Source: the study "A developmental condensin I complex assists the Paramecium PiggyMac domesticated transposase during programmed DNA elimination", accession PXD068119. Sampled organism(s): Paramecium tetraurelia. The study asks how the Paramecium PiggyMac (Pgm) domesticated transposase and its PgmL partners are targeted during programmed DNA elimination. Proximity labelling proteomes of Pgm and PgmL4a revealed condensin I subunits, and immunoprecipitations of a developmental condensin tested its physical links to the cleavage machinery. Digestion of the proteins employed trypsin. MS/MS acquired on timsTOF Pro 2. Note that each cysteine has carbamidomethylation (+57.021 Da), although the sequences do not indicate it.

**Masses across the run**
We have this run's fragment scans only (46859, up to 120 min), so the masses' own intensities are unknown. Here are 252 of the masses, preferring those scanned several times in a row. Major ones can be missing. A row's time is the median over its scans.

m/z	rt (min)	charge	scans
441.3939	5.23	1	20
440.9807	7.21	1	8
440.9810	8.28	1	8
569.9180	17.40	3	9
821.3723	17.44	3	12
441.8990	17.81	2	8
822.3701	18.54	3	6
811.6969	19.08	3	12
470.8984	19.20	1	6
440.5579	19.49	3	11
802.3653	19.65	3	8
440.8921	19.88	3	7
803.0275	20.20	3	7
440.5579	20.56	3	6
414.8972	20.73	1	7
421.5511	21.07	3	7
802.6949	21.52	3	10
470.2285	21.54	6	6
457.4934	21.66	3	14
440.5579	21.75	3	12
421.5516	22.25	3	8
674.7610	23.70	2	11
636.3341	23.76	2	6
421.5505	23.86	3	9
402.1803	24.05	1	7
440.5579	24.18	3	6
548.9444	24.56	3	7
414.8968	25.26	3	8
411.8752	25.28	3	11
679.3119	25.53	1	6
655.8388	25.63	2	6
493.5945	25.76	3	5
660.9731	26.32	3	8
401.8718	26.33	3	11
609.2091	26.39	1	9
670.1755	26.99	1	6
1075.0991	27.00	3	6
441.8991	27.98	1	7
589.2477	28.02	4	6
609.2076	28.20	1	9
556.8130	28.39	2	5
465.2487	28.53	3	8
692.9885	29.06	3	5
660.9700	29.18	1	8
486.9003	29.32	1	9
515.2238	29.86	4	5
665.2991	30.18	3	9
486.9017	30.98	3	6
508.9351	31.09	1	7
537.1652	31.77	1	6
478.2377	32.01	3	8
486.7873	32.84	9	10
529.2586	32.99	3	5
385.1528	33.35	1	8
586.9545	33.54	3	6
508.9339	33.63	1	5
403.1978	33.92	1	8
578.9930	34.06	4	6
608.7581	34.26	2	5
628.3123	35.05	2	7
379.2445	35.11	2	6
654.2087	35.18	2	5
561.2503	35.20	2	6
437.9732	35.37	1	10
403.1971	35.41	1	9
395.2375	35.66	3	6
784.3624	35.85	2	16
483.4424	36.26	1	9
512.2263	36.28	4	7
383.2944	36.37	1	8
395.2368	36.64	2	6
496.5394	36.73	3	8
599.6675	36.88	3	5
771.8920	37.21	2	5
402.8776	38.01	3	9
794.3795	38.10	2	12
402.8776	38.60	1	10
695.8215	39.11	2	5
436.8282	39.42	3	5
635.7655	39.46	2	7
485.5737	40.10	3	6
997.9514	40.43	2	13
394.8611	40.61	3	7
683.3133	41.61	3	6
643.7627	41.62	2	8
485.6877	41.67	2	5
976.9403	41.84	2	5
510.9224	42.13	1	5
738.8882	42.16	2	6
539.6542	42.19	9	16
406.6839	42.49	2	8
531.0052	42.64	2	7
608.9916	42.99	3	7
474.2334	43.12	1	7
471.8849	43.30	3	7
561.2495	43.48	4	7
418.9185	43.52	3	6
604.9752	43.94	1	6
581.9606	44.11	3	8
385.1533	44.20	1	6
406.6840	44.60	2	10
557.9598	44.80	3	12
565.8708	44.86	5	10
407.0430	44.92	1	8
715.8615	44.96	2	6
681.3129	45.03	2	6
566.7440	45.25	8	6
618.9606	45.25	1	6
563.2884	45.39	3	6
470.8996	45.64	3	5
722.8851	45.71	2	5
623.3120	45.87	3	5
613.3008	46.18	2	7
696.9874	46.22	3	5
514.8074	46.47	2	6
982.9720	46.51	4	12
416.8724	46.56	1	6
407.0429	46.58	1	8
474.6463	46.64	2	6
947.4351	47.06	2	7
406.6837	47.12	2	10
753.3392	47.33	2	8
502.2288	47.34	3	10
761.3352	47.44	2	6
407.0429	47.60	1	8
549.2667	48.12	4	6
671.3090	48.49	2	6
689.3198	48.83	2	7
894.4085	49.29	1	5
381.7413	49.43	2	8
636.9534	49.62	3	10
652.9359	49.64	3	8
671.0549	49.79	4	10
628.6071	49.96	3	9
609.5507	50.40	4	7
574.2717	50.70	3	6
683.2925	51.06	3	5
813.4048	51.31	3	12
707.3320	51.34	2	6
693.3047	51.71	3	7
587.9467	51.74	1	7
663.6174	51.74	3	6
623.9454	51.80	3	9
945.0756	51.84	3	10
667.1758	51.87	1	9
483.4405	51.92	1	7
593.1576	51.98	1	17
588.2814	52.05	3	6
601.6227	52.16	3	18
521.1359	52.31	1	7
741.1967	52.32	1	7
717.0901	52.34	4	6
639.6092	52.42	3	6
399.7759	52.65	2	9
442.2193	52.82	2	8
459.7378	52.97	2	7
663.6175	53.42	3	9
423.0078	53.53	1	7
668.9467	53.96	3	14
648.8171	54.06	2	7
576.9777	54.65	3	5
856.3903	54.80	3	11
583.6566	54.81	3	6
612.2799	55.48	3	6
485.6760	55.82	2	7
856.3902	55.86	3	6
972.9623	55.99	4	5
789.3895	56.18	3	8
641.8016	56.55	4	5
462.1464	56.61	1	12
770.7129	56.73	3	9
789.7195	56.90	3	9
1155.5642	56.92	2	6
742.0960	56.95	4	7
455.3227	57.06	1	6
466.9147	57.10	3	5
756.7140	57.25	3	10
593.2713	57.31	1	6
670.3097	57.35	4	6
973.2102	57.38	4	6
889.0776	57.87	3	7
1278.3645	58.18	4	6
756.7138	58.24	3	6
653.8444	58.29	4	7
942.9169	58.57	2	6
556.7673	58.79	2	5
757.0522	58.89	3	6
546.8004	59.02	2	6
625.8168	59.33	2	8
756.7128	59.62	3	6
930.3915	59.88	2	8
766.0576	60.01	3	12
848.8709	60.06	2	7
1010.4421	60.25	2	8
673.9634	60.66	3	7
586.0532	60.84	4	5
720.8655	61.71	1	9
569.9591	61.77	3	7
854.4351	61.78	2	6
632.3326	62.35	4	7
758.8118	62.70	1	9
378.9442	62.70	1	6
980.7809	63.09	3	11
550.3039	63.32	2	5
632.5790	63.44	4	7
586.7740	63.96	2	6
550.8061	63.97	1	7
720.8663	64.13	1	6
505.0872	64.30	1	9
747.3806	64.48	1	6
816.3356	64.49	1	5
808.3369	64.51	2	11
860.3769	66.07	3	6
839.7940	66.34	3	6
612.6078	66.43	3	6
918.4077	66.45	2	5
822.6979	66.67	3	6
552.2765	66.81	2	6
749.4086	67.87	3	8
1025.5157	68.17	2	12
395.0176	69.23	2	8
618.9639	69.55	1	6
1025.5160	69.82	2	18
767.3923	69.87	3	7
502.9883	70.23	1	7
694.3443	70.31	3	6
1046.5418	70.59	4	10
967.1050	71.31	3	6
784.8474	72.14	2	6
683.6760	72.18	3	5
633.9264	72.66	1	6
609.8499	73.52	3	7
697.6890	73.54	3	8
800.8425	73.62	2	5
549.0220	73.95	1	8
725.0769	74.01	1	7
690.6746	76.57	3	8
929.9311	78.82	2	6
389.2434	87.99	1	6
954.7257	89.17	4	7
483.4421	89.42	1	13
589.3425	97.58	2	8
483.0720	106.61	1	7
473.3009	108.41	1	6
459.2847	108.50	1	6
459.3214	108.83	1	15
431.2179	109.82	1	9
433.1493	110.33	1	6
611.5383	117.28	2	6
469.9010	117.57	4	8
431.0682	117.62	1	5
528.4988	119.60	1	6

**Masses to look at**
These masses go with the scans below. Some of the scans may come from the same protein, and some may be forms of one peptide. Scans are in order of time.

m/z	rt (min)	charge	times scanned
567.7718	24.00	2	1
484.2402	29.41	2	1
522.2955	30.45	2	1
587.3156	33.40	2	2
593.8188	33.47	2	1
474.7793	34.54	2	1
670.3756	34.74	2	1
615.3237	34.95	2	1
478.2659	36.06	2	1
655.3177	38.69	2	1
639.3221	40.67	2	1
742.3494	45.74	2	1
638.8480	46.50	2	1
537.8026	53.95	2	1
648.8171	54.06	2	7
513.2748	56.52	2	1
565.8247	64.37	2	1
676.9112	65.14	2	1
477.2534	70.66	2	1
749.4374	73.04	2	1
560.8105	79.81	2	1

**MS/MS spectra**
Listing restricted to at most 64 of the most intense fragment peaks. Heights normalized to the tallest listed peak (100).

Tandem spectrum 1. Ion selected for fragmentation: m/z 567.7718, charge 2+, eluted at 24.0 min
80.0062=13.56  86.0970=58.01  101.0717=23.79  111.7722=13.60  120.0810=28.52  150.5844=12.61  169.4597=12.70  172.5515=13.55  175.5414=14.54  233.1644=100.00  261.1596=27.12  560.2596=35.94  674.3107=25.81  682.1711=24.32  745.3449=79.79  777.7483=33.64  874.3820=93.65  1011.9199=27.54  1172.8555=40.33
Ranking:
* FIEANPQCR (confidence 99%)
Source protein: Uncharacterized protein (GSPATT00032973001, A0BX54)
Assignments: imm. L/I 86.10; imm. Q 101.07; imm. F 120.08; a2 233.16; b2 261.16; y4 560.26; y5 674.31; y6 745.34; y7 874.38

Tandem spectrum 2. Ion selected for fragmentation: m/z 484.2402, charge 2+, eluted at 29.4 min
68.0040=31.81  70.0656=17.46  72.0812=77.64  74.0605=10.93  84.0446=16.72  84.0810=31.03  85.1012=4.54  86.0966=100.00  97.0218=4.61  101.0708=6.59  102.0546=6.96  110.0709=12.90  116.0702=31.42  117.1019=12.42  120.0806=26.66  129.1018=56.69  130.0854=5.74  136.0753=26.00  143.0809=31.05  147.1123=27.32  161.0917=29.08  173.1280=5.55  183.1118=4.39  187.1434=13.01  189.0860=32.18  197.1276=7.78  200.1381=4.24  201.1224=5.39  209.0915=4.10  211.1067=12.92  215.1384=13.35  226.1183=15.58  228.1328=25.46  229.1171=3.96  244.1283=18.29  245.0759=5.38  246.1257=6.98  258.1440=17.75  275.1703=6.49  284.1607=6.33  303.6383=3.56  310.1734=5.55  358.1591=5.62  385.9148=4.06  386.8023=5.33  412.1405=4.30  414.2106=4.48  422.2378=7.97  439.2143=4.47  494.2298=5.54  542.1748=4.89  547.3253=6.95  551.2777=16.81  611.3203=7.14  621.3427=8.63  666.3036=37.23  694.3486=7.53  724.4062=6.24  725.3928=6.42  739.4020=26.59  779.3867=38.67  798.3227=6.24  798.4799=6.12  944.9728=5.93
Ranking:
* STLDEFQK (confidence 99%)
Source protein: Uncharacterized protein (GSPATT00032973001, A0BX54)
Assignments: imm. T 74.06; imm. E-H2O 84.04; imm. K-NH3 84.08; imm. L/I 86.10; imm. Q 101.07; imm. E 102.05; imm. F 120.08; y1-H2O 129.10; y1-NH3 130.09; y1 147.11; a2 161.09; b2 189.09; y2-NH3 258.14; y2 275.17; b3-H2O 284.16; LDE internal 358.16; y3 422.24; y4 551.28; y5 666.30; y6 779.39

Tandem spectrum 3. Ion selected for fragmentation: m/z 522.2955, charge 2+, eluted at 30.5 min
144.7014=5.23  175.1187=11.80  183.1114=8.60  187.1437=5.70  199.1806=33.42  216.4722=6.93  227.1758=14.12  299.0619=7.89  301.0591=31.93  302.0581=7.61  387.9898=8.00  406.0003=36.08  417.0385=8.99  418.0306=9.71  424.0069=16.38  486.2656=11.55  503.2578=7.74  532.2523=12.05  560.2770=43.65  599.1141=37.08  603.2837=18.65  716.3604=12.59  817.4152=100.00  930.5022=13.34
Ranking:
* ILTLANNER (confidence 99%)
Source protein: PtDNAH9b protein (PtDNAH9b, A0A383SAY1)
Assignments: y1 175.12; a2 199.18; b2 227.18; y4 532.25; y5 603.28; y6 716.36; y7 817.42; y8 930.50

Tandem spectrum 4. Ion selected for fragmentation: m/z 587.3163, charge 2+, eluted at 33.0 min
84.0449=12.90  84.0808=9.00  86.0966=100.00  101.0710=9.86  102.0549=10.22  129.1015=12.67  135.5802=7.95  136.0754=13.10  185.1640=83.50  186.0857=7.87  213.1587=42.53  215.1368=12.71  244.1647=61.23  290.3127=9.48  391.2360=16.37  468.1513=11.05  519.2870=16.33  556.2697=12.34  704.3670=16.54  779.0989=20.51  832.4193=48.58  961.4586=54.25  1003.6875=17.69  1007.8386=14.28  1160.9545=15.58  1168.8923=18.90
Ranking:
* VLEQNAGAFPK (confidence 99%)
Source protein: Uncharacterized protein (GSPATT00032973001, A0BX54)
Assignments: imm. E-H2O 84.04; imm. K-NH3 84.08; imm. L/I 86.10; imm. Q 101.07; imm. E 102.05; y1-H2O 129.10; a2 185.16; NA internal 186.09; b2 213.16; y2 244.16; y3 391.24; y5 519.29; y7 704.37; y8 832.42; y9 961.46

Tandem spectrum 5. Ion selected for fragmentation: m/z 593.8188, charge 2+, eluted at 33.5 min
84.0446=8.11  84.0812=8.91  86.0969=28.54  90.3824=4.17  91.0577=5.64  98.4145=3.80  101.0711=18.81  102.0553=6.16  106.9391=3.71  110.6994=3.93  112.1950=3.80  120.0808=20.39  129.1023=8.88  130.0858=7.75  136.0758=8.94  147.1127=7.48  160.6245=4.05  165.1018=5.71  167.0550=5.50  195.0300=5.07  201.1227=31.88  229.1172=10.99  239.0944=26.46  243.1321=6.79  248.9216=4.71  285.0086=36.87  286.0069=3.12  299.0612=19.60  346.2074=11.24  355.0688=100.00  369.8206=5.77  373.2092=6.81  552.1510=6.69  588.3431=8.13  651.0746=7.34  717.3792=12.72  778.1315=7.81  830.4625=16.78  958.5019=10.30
Ranking:
* VEQLELEAQK (confidence 99%)
Source protein: Uncharacterized protein (GSPATT00019118001, A0DPG9)
Assignments: imm. E-H2O 84.04; imm. K-NH3 84.08; imm. L/I 86.10; imm. Q 101.07; imm. E 102.06; y1-H2O 129.10; y1-NH3 130.09; y1 147.11; a2 201.12; b2 229.12; y3 346.21; y5 588.34; y6 717.38; y7 830.46; y8 958.50

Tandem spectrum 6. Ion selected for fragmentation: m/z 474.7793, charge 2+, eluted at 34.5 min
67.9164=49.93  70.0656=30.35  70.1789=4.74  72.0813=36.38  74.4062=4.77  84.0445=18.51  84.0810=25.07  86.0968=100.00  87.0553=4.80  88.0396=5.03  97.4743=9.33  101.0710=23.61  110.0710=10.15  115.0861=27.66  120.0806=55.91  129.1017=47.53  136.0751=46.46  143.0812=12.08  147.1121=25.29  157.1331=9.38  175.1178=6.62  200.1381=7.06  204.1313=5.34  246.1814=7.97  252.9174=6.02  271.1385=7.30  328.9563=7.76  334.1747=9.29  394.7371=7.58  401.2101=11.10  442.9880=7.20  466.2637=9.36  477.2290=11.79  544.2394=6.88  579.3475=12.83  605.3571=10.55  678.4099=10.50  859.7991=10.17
Ranking:
* AAQVLGYVK (confidence 99%)
Source protein: Uncharacterized protein (GSPATT00014483001, A0D920)
Assignments: imm. V 72.08; imm. Q-NH3 84.04; imm. K-NH3 84.08; imm. L/I 86.10; imm. Q 101.07; a2 115.09; y1-H2O 129.10; imm. Y 136.08; b2 143.08; y1 147.11; y2 246.18; b3 271.14; LGY internal 334.17; y4 466.26; y5 579.35; y6 678.41

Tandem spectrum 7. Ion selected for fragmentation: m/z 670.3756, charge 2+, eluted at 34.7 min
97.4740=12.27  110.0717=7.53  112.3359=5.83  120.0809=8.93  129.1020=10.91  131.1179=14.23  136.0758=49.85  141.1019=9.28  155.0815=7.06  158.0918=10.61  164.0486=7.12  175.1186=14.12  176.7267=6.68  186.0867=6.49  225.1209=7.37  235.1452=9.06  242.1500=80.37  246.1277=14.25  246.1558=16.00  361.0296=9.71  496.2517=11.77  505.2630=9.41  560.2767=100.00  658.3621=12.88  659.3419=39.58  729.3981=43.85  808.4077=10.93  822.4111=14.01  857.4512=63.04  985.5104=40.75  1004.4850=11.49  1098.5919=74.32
Ranking:
* LQLQQAQNQLR (confidence 99%)
Source protein: Uncharacterized protein (GSPATT00019118001, A0DPG9)
Assignments: y1-NH3 158.09; y1 175.12; b2-NH3 225.12; b2 242.15; y5 658.36; y6 729.40; y7 857.45; y8 985.51; y9 1098.59

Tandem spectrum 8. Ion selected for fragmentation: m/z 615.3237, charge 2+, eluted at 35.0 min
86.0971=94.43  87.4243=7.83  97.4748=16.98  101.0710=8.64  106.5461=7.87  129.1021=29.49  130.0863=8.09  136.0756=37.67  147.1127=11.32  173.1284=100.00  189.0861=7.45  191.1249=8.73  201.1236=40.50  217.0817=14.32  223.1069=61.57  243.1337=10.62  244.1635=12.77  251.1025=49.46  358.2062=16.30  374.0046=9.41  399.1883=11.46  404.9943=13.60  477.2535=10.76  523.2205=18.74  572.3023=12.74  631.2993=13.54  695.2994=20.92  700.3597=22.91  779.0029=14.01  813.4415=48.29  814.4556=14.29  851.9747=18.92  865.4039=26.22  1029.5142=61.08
Ranking:
* SLSEIQDVNPK (confidence 99%)
Source protein: PtDNAH9b protein (PtDNAH9b, A0A383SAY1)
Assignments: imm. L/I 86.10; imm. Q 101.07; y1-H2O 129.10; y1-NH3 130.09; y1 147.11; a2 173.13; SE-CO internal 189.09; b2 201.12; SE internal 217.08; EI internal 243.13; y2 244.16; y3 358.21; b4-H2O 399.19; y5 572.30; y6 700.36; y7 813.44; y9 1029.51

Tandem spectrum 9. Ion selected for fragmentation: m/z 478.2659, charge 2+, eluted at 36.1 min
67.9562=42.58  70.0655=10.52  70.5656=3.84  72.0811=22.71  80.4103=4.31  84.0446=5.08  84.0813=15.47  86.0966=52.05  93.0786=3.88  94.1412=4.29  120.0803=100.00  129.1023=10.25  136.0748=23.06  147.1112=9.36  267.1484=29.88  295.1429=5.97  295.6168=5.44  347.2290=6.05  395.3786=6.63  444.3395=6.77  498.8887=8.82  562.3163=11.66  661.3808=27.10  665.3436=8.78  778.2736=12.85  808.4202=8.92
Ranking:
* FFVSQTVK (confidence 70%)
Source protein: a variant or close relative of DNA ligase 1 (GSPATT00024948001, A0EA99), if the peptide is right
Assignments: imm. V 72.08; imm. Q-NH3 84.04; imm. K-NH3 84.08; imm. F 120.08; y1-H2O 129.10; y1 147.11; a2 267.15; b2 295.14; y3 347.23; y5 562.32; y6 661.38

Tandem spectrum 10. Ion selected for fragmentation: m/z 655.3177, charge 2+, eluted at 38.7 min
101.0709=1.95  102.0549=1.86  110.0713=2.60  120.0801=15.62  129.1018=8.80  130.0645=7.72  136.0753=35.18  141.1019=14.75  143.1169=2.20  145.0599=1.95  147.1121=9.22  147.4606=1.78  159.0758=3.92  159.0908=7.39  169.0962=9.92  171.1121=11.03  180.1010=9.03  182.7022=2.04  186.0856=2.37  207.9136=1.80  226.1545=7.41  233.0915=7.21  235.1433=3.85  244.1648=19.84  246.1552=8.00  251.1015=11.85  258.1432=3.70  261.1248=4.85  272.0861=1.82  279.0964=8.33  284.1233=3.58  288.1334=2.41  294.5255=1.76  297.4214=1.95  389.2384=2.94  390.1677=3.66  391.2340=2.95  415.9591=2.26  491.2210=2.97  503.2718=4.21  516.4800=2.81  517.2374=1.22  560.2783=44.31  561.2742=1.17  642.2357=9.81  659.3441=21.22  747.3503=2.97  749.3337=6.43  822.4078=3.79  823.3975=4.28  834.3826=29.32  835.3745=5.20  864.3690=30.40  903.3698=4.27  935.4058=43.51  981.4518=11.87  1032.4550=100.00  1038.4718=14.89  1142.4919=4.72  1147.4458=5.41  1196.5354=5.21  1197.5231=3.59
Ranking:
* IGTGFSDENLEK (confidence 99%)
Source protein: DNA ligase 1 (GSPATT00024948001, A0EA99)
Assignments: imm. E 102.05; imm. F 120.08; y1-H2O 129.10; a2 143.12; y1 147.11; b2 171.11; a3 244.16; y2-H2O 258.14; y3 389.24; y6 747.35; y7 834.38; y8 981.45; y9 1038.47; y11 1196.54
Further peaks fit a co-eluting peptide: YDPADENDFPK [z=2] - b2 279.10; y3 391.23; y7 864.37; y8 935.41; y9 1032.46

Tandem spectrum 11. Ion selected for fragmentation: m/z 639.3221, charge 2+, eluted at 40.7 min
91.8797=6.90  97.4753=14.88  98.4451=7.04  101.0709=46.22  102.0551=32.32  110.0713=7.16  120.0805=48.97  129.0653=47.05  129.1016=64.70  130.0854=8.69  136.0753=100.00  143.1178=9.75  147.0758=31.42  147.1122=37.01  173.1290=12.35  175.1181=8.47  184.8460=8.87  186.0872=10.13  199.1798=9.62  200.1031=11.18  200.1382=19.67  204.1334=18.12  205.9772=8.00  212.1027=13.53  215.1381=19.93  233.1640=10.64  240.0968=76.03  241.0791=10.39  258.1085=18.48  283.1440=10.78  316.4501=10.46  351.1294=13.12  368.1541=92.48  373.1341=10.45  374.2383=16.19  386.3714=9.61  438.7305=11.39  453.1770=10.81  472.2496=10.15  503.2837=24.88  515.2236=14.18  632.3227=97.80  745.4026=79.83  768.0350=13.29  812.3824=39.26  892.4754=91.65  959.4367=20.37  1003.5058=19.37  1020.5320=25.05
Ranking:
* EQQFIEENLK (confidence 99%)
Source protein: DNA ligase 1 (GSPATT00024948001, A0EA99)
Assignments: imm. Q 101.07; a1 102.06; imm. F 120.08; y1-H2O 129.10; y1-NH3 130.09; y1 147.11; b2-H2O 240.10; b2-NH3 241.08; b2 258.11; b3-H2O 368.15; EEN internal 373.13; y3 374.24; y4 503.28; b4-H2O 515.22; y5 632.32; y6 745.40; y7 892.48; y8-NH3 1003.51; y8 1020.53

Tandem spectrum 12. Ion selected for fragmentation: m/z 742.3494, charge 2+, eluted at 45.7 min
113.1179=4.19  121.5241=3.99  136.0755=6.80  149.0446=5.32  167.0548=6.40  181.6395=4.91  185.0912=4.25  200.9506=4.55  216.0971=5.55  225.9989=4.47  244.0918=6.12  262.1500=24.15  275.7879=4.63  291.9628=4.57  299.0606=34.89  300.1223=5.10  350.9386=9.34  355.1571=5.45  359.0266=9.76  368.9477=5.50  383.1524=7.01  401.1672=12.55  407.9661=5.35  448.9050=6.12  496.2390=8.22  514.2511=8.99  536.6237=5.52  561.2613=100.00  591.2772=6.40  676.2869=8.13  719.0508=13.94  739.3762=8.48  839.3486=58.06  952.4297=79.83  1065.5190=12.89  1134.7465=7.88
Ranking:
* ESTTLIYDPSDSR (confidence 99%)
Source protein: PtDNAH9b protein (PtDNAH9b, A0A383SAY1)
Assignments: imm. Y 136.08; PS internal 185.09; y2 262.15; b4-H2O 401.17; b5-H2O 514.25; y5 561.26; y6 676.29; y7 839.35; y8 952.43; y9 1065.52

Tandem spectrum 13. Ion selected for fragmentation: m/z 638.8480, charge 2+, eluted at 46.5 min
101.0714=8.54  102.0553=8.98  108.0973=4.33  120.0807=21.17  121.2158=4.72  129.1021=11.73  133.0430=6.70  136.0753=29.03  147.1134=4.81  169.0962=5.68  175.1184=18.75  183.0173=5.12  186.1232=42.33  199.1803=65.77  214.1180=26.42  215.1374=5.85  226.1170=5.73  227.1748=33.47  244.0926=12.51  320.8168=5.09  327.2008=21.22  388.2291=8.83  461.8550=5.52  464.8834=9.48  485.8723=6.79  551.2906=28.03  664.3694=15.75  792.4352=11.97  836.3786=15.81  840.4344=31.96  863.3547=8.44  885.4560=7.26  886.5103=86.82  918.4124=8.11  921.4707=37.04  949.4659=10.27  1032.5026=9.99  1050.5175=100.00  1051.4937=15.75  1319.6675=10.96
Ranking:
* IIEEQLYNVR (confidence 99%)
Source protein: Uncharacterized protein (GSPATT00019118001, A0DPG9)
Assignments: imm. Q 101.07; imm. E 102.06; imm. Y 136.08; y1 175.12; NV-CO internal 186.12; a2 199.18; NV internal 214.12; b2 227.17; y3 388.23; y4 551.29; y5 664.37; y6 792.44; y7 921.47; y8-H2O 1032.50; y8 1050.52

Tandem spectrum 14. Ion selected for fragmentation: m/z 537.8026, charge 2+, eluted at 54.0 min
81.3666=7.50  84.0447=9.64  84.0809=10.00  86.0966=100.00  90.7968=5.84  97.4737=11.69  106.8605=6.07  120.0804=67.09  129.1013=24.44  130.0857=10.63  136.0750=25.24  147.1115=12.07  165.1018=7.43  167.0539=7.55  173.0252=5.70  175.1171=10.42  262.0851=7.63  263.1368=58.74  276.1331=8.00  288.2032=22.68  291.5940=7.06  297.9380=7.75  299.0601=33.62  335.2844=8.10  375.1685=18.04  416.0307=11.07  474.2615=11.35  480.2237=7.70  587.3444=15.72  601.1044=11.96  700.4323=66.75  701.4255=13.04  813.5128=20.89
Ranking:
* M(+15.99)NILLGEIR (confidence 99%)
Source protein: PtDNAH9b protein (PtDNAH9b, A0A383SAY1)
Assignments: imm. E-H2O 84.04; imm. L/I 86.10; y1 175.12; b2 262.09; y2 288.20; b3 375.17; y4 474.26; y5 587.34; y6 700.43; y7 813.51

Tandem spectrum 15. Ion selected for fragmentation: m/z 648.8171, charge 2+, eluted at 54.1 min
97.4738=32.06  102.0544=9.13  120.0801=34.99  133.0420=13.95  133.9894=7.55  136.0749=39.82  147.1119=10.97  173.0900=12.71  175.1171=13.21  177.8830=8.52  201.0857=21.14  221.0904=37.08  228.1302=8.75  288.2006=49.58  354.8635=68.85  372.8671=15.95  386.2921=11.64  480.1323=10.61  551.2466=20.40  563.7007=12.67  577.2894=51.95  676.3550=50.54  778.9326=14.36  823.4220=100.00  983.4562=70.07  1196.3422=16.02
Ranking:
* EALCFVSSDIR (confidence 99%)
Source protein: Actin, cytoplasmic (arp2-2, Q3M0W7)
Assignments: a1 102.05; imm. F 120.08; imm. C(cam) 133.04; a2 173.09; y1 175.12; b2 201.09; y2 288.20; y5 577.29; y6 676.36; y7 823.42; y8 983.46

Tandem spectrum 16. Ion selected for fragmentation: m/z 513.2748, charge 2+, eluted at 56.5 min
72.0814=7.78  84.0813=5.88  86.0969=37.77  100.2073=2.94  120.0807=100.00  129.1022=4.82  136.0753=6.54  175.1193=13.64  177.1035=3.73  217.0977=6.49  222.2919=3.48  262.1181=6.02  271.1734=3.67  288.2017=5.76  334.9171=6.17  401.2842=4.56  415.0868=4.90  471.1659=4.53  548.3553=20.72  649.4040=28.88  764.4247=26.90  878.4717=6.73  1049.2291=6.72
Ranking:
* FNDTFILR (confidence 99%)
Source protein: PtDNAH9b protein (PtDNAH9b, A0A383SAY1)
Assignments: imm. L/I 86.10; imm. F 120.08; y1 175.12; b2 262.12; y2-NH3 271.17; y2 288.20; y3 401.28; y4 548.36; y5 649.40; y6 764.42; y7 878.47

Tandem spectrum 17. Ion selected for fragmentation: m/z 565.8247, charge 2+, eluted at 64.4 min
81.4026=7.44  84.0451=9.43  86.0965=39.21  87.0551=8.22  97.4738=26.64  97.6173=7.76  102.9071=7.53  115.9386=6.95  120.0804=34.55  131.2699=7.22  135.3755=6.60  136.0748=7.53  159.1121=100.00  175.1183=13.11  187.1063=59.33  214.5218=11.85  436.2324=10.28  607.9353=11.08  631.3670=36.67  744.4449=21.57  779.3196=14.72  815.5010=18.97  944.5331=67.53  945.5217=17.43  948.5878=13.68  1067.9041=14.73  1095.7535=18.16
Ranking:
* SVEALTELIR (confidence 90%)
Source protein: PtDNAH9b protein (PtDNAH9b, A0A383SAY1)
Assignments: imm. E-H2O 84.05; imm. L/I 86.10; a2 159.11; y1 175.12; b2 187.11; y5 631.37; y6 744.44; y7 815.50; y8 944.53

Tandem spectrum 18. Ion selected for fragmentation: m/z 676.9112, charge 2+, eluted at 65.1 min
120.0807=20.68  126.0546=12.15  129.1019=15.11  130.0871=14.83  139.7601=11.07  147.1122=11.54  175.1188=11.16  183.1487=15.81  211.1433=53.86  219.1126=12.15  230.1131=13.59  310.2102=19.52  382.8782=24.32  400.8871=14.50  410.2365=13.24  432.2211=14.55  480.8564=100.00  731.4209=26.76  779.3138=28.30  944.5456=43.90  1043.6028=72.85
Ranking:
* LPVVNVIAVTAEK (confidence 90%)
Source protein: PtDNAH9b protein (PtDNAH9b, A0A383SAY1)
Assignments: y1-H2O 129.10; y1-NH3 130.09; y1 147.11; a2 183.15; b2 211.14; b3 310.21; PVVN internal 410.24; y7 731.42; y9 944.55; y10 1043.60

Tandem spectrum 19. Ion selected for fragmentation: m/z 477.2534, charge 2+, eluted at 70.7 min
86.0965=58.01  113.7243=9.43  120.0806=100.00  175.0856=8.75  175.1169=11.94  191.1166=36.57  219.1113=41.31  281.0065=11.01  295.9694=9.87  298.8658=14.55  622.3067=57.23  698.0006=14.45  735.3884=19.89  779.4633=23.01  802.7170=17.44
Ranking:
* FAIFGGWR (confidence 65%)
Source protein: Dolichyl-diphosphooligosaccharide--protein glycosyltransferase subunit 1 (GSPATT00037799001, A0CEZ3), if the peptide is right
Assignments: imm. L/I 86.10; imm. F 120.08; y1 175.12; a2 191.12; b2 219.11; y5 622.31; y6 735.39

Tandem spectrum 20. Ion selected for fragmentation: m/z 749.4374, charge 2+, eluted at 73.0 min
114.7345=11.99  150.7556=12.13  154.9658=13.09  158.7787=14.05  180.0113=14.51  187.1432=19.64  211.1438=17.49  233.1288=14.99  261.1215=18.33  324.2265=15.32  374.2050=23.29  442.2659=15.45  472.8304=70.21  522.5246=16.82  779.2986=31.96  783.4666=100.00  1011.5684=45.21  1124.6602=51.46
Ranking:
* YPLIIDPQLQGIK (confidence 90%)
Source protein: PtDNAH9b protein (PtDNAH9b, A0A383SAY1)
Assignments: PL internal 211.14; a2 233.13; b2 261.12; PLI internal 324.23; b3 374.21; y7 783.47; y9 1011.57; y10 1124.66

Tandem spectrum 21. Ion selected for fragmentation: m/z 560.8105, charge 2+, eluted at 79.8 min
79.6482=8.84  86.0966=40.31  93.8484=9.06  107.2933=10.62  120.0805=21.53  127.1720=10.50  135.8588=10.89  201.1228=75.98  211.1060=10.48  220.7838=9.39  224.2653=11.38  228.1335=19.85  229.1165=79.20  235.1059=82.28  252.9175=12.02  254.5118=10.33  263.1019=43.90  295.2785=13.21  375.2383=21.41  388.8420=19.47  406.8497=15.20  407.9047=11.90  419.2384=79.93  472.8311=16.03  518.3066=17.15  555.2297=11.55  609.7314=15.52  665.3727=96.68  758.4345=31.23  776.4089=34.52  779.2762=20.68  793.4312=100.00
Ranking:
* DLVQFVPFR (confidence 99%)
Source protein: C2 domain-containing protein (GSPATT00024171001, A0E826)
Assignments: imm. L/I 86.10; imm. F 120.08; a2 201.12; b2-H2O 211.11; VQ internal 228.13; b2 229.12; y3 419.24; y4 518.31; y5 665.37; y6-NH3 776.41; y6 793.43

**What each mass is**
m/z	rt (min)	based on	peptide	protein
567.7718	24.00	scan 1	FIEANPQCR	Uncharacterized protein (A0BX54)
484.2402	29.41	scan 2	STLDEFQK	Uncharacterized protein (A0BX54)
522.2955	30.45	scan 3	ILTLANNER	PtDNAH9b
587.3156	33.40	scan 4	VLEQNAGAFPK	Uncharacterized protein (A0BX54)
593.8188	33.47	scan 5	VEQLELEAQK	Uncharacterized protein (A0DPG9)
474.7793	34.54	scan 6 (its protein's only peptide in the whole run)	AAQVLGYVK	Uncharacterized protein (A0D920) (rests on one peptide)
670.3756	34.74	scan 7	LQLQQAQNQLR	Uncharacterized protein (A0DPG9)
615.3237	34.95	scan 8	SLSEIQDVNPK	PtDNAH9b
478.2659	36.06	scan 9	FFVSQTVK (uncertain)	a variant or close relative of DNA ligase 1 (A0EA99), if the peptide is right
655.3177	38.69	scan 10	IGTGFSDENLEK	DNA ligase 1 (A0EA99)
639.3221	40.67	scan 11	EQQFIEENLK	DNA ligase 1 (A0EA99)
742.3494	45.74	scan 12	ESTTLIYDPSDSR	PtDNAH9b
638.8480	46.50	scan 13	IIEEQLYNVR	Uncharacterized protein (A0DPG9)
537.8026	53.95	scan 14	M(+15.99)NILLGEIR	PtDNAH9b
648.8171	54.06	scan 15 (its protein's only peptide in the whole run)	EALCFVSSDIR	arp2-2 (rests on one peptide)
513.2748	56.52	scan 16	FNDTFILR	PtDNAH9b
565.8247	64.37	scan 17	SVEALTELIR	PtDNAH9b
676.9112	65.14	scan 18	LPVVNVIAVTAEK	PtDNAH9b
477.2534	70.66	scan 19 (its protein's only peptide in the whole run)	FAIFGGWR (uncertain)	Dolichyl-diphosphooligosaccharide--protein glycosyltransferase subunit 1 (A0CEZ3), if the peptide is right (rests on one peptide)
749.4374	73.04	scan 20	YPLIIDPQLQGIK	PtDNAH9b
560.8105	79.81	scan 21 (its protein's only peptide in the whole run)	DLVQFVPFR	C2 domain-containing protein (A0E826) (rests on one peptide)

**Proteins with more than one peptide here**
- Scans 1, 2 and 4: 3 peptides of Uncharacterized protein (GSPATT00032973001, A0BX54). These scans cover residues 62-69, 108-118 and 144-152 of its 160 residues.
- Scans 3, 8, 12, 14, 16, 17, 18 and 20: 8 peptides of PtDNAH9b protein (PtDNAH9b, A0A383SAY1). These scans cover residues 110-117, 320-332, 1309-1318, 1766-1776, 1801-1809, 3032-3044, 3950-3958 and 4120-4132 of its 4183 residues.
- Scans 5, 7 and 13: 3 peptides of Uncharacterized protein (GSPATT00019118001, A0DPG9). These scans cover residues 132-141, 144-154 and 180-189 of its 320 residues.
- Scans 10 and 11: 2 peptides of DNA ligase 1 (GSPATT00024948001, A0EA99). These scans cover residues 24-33 and 560-571 of its 680 residues. Scan 9 may belong here too.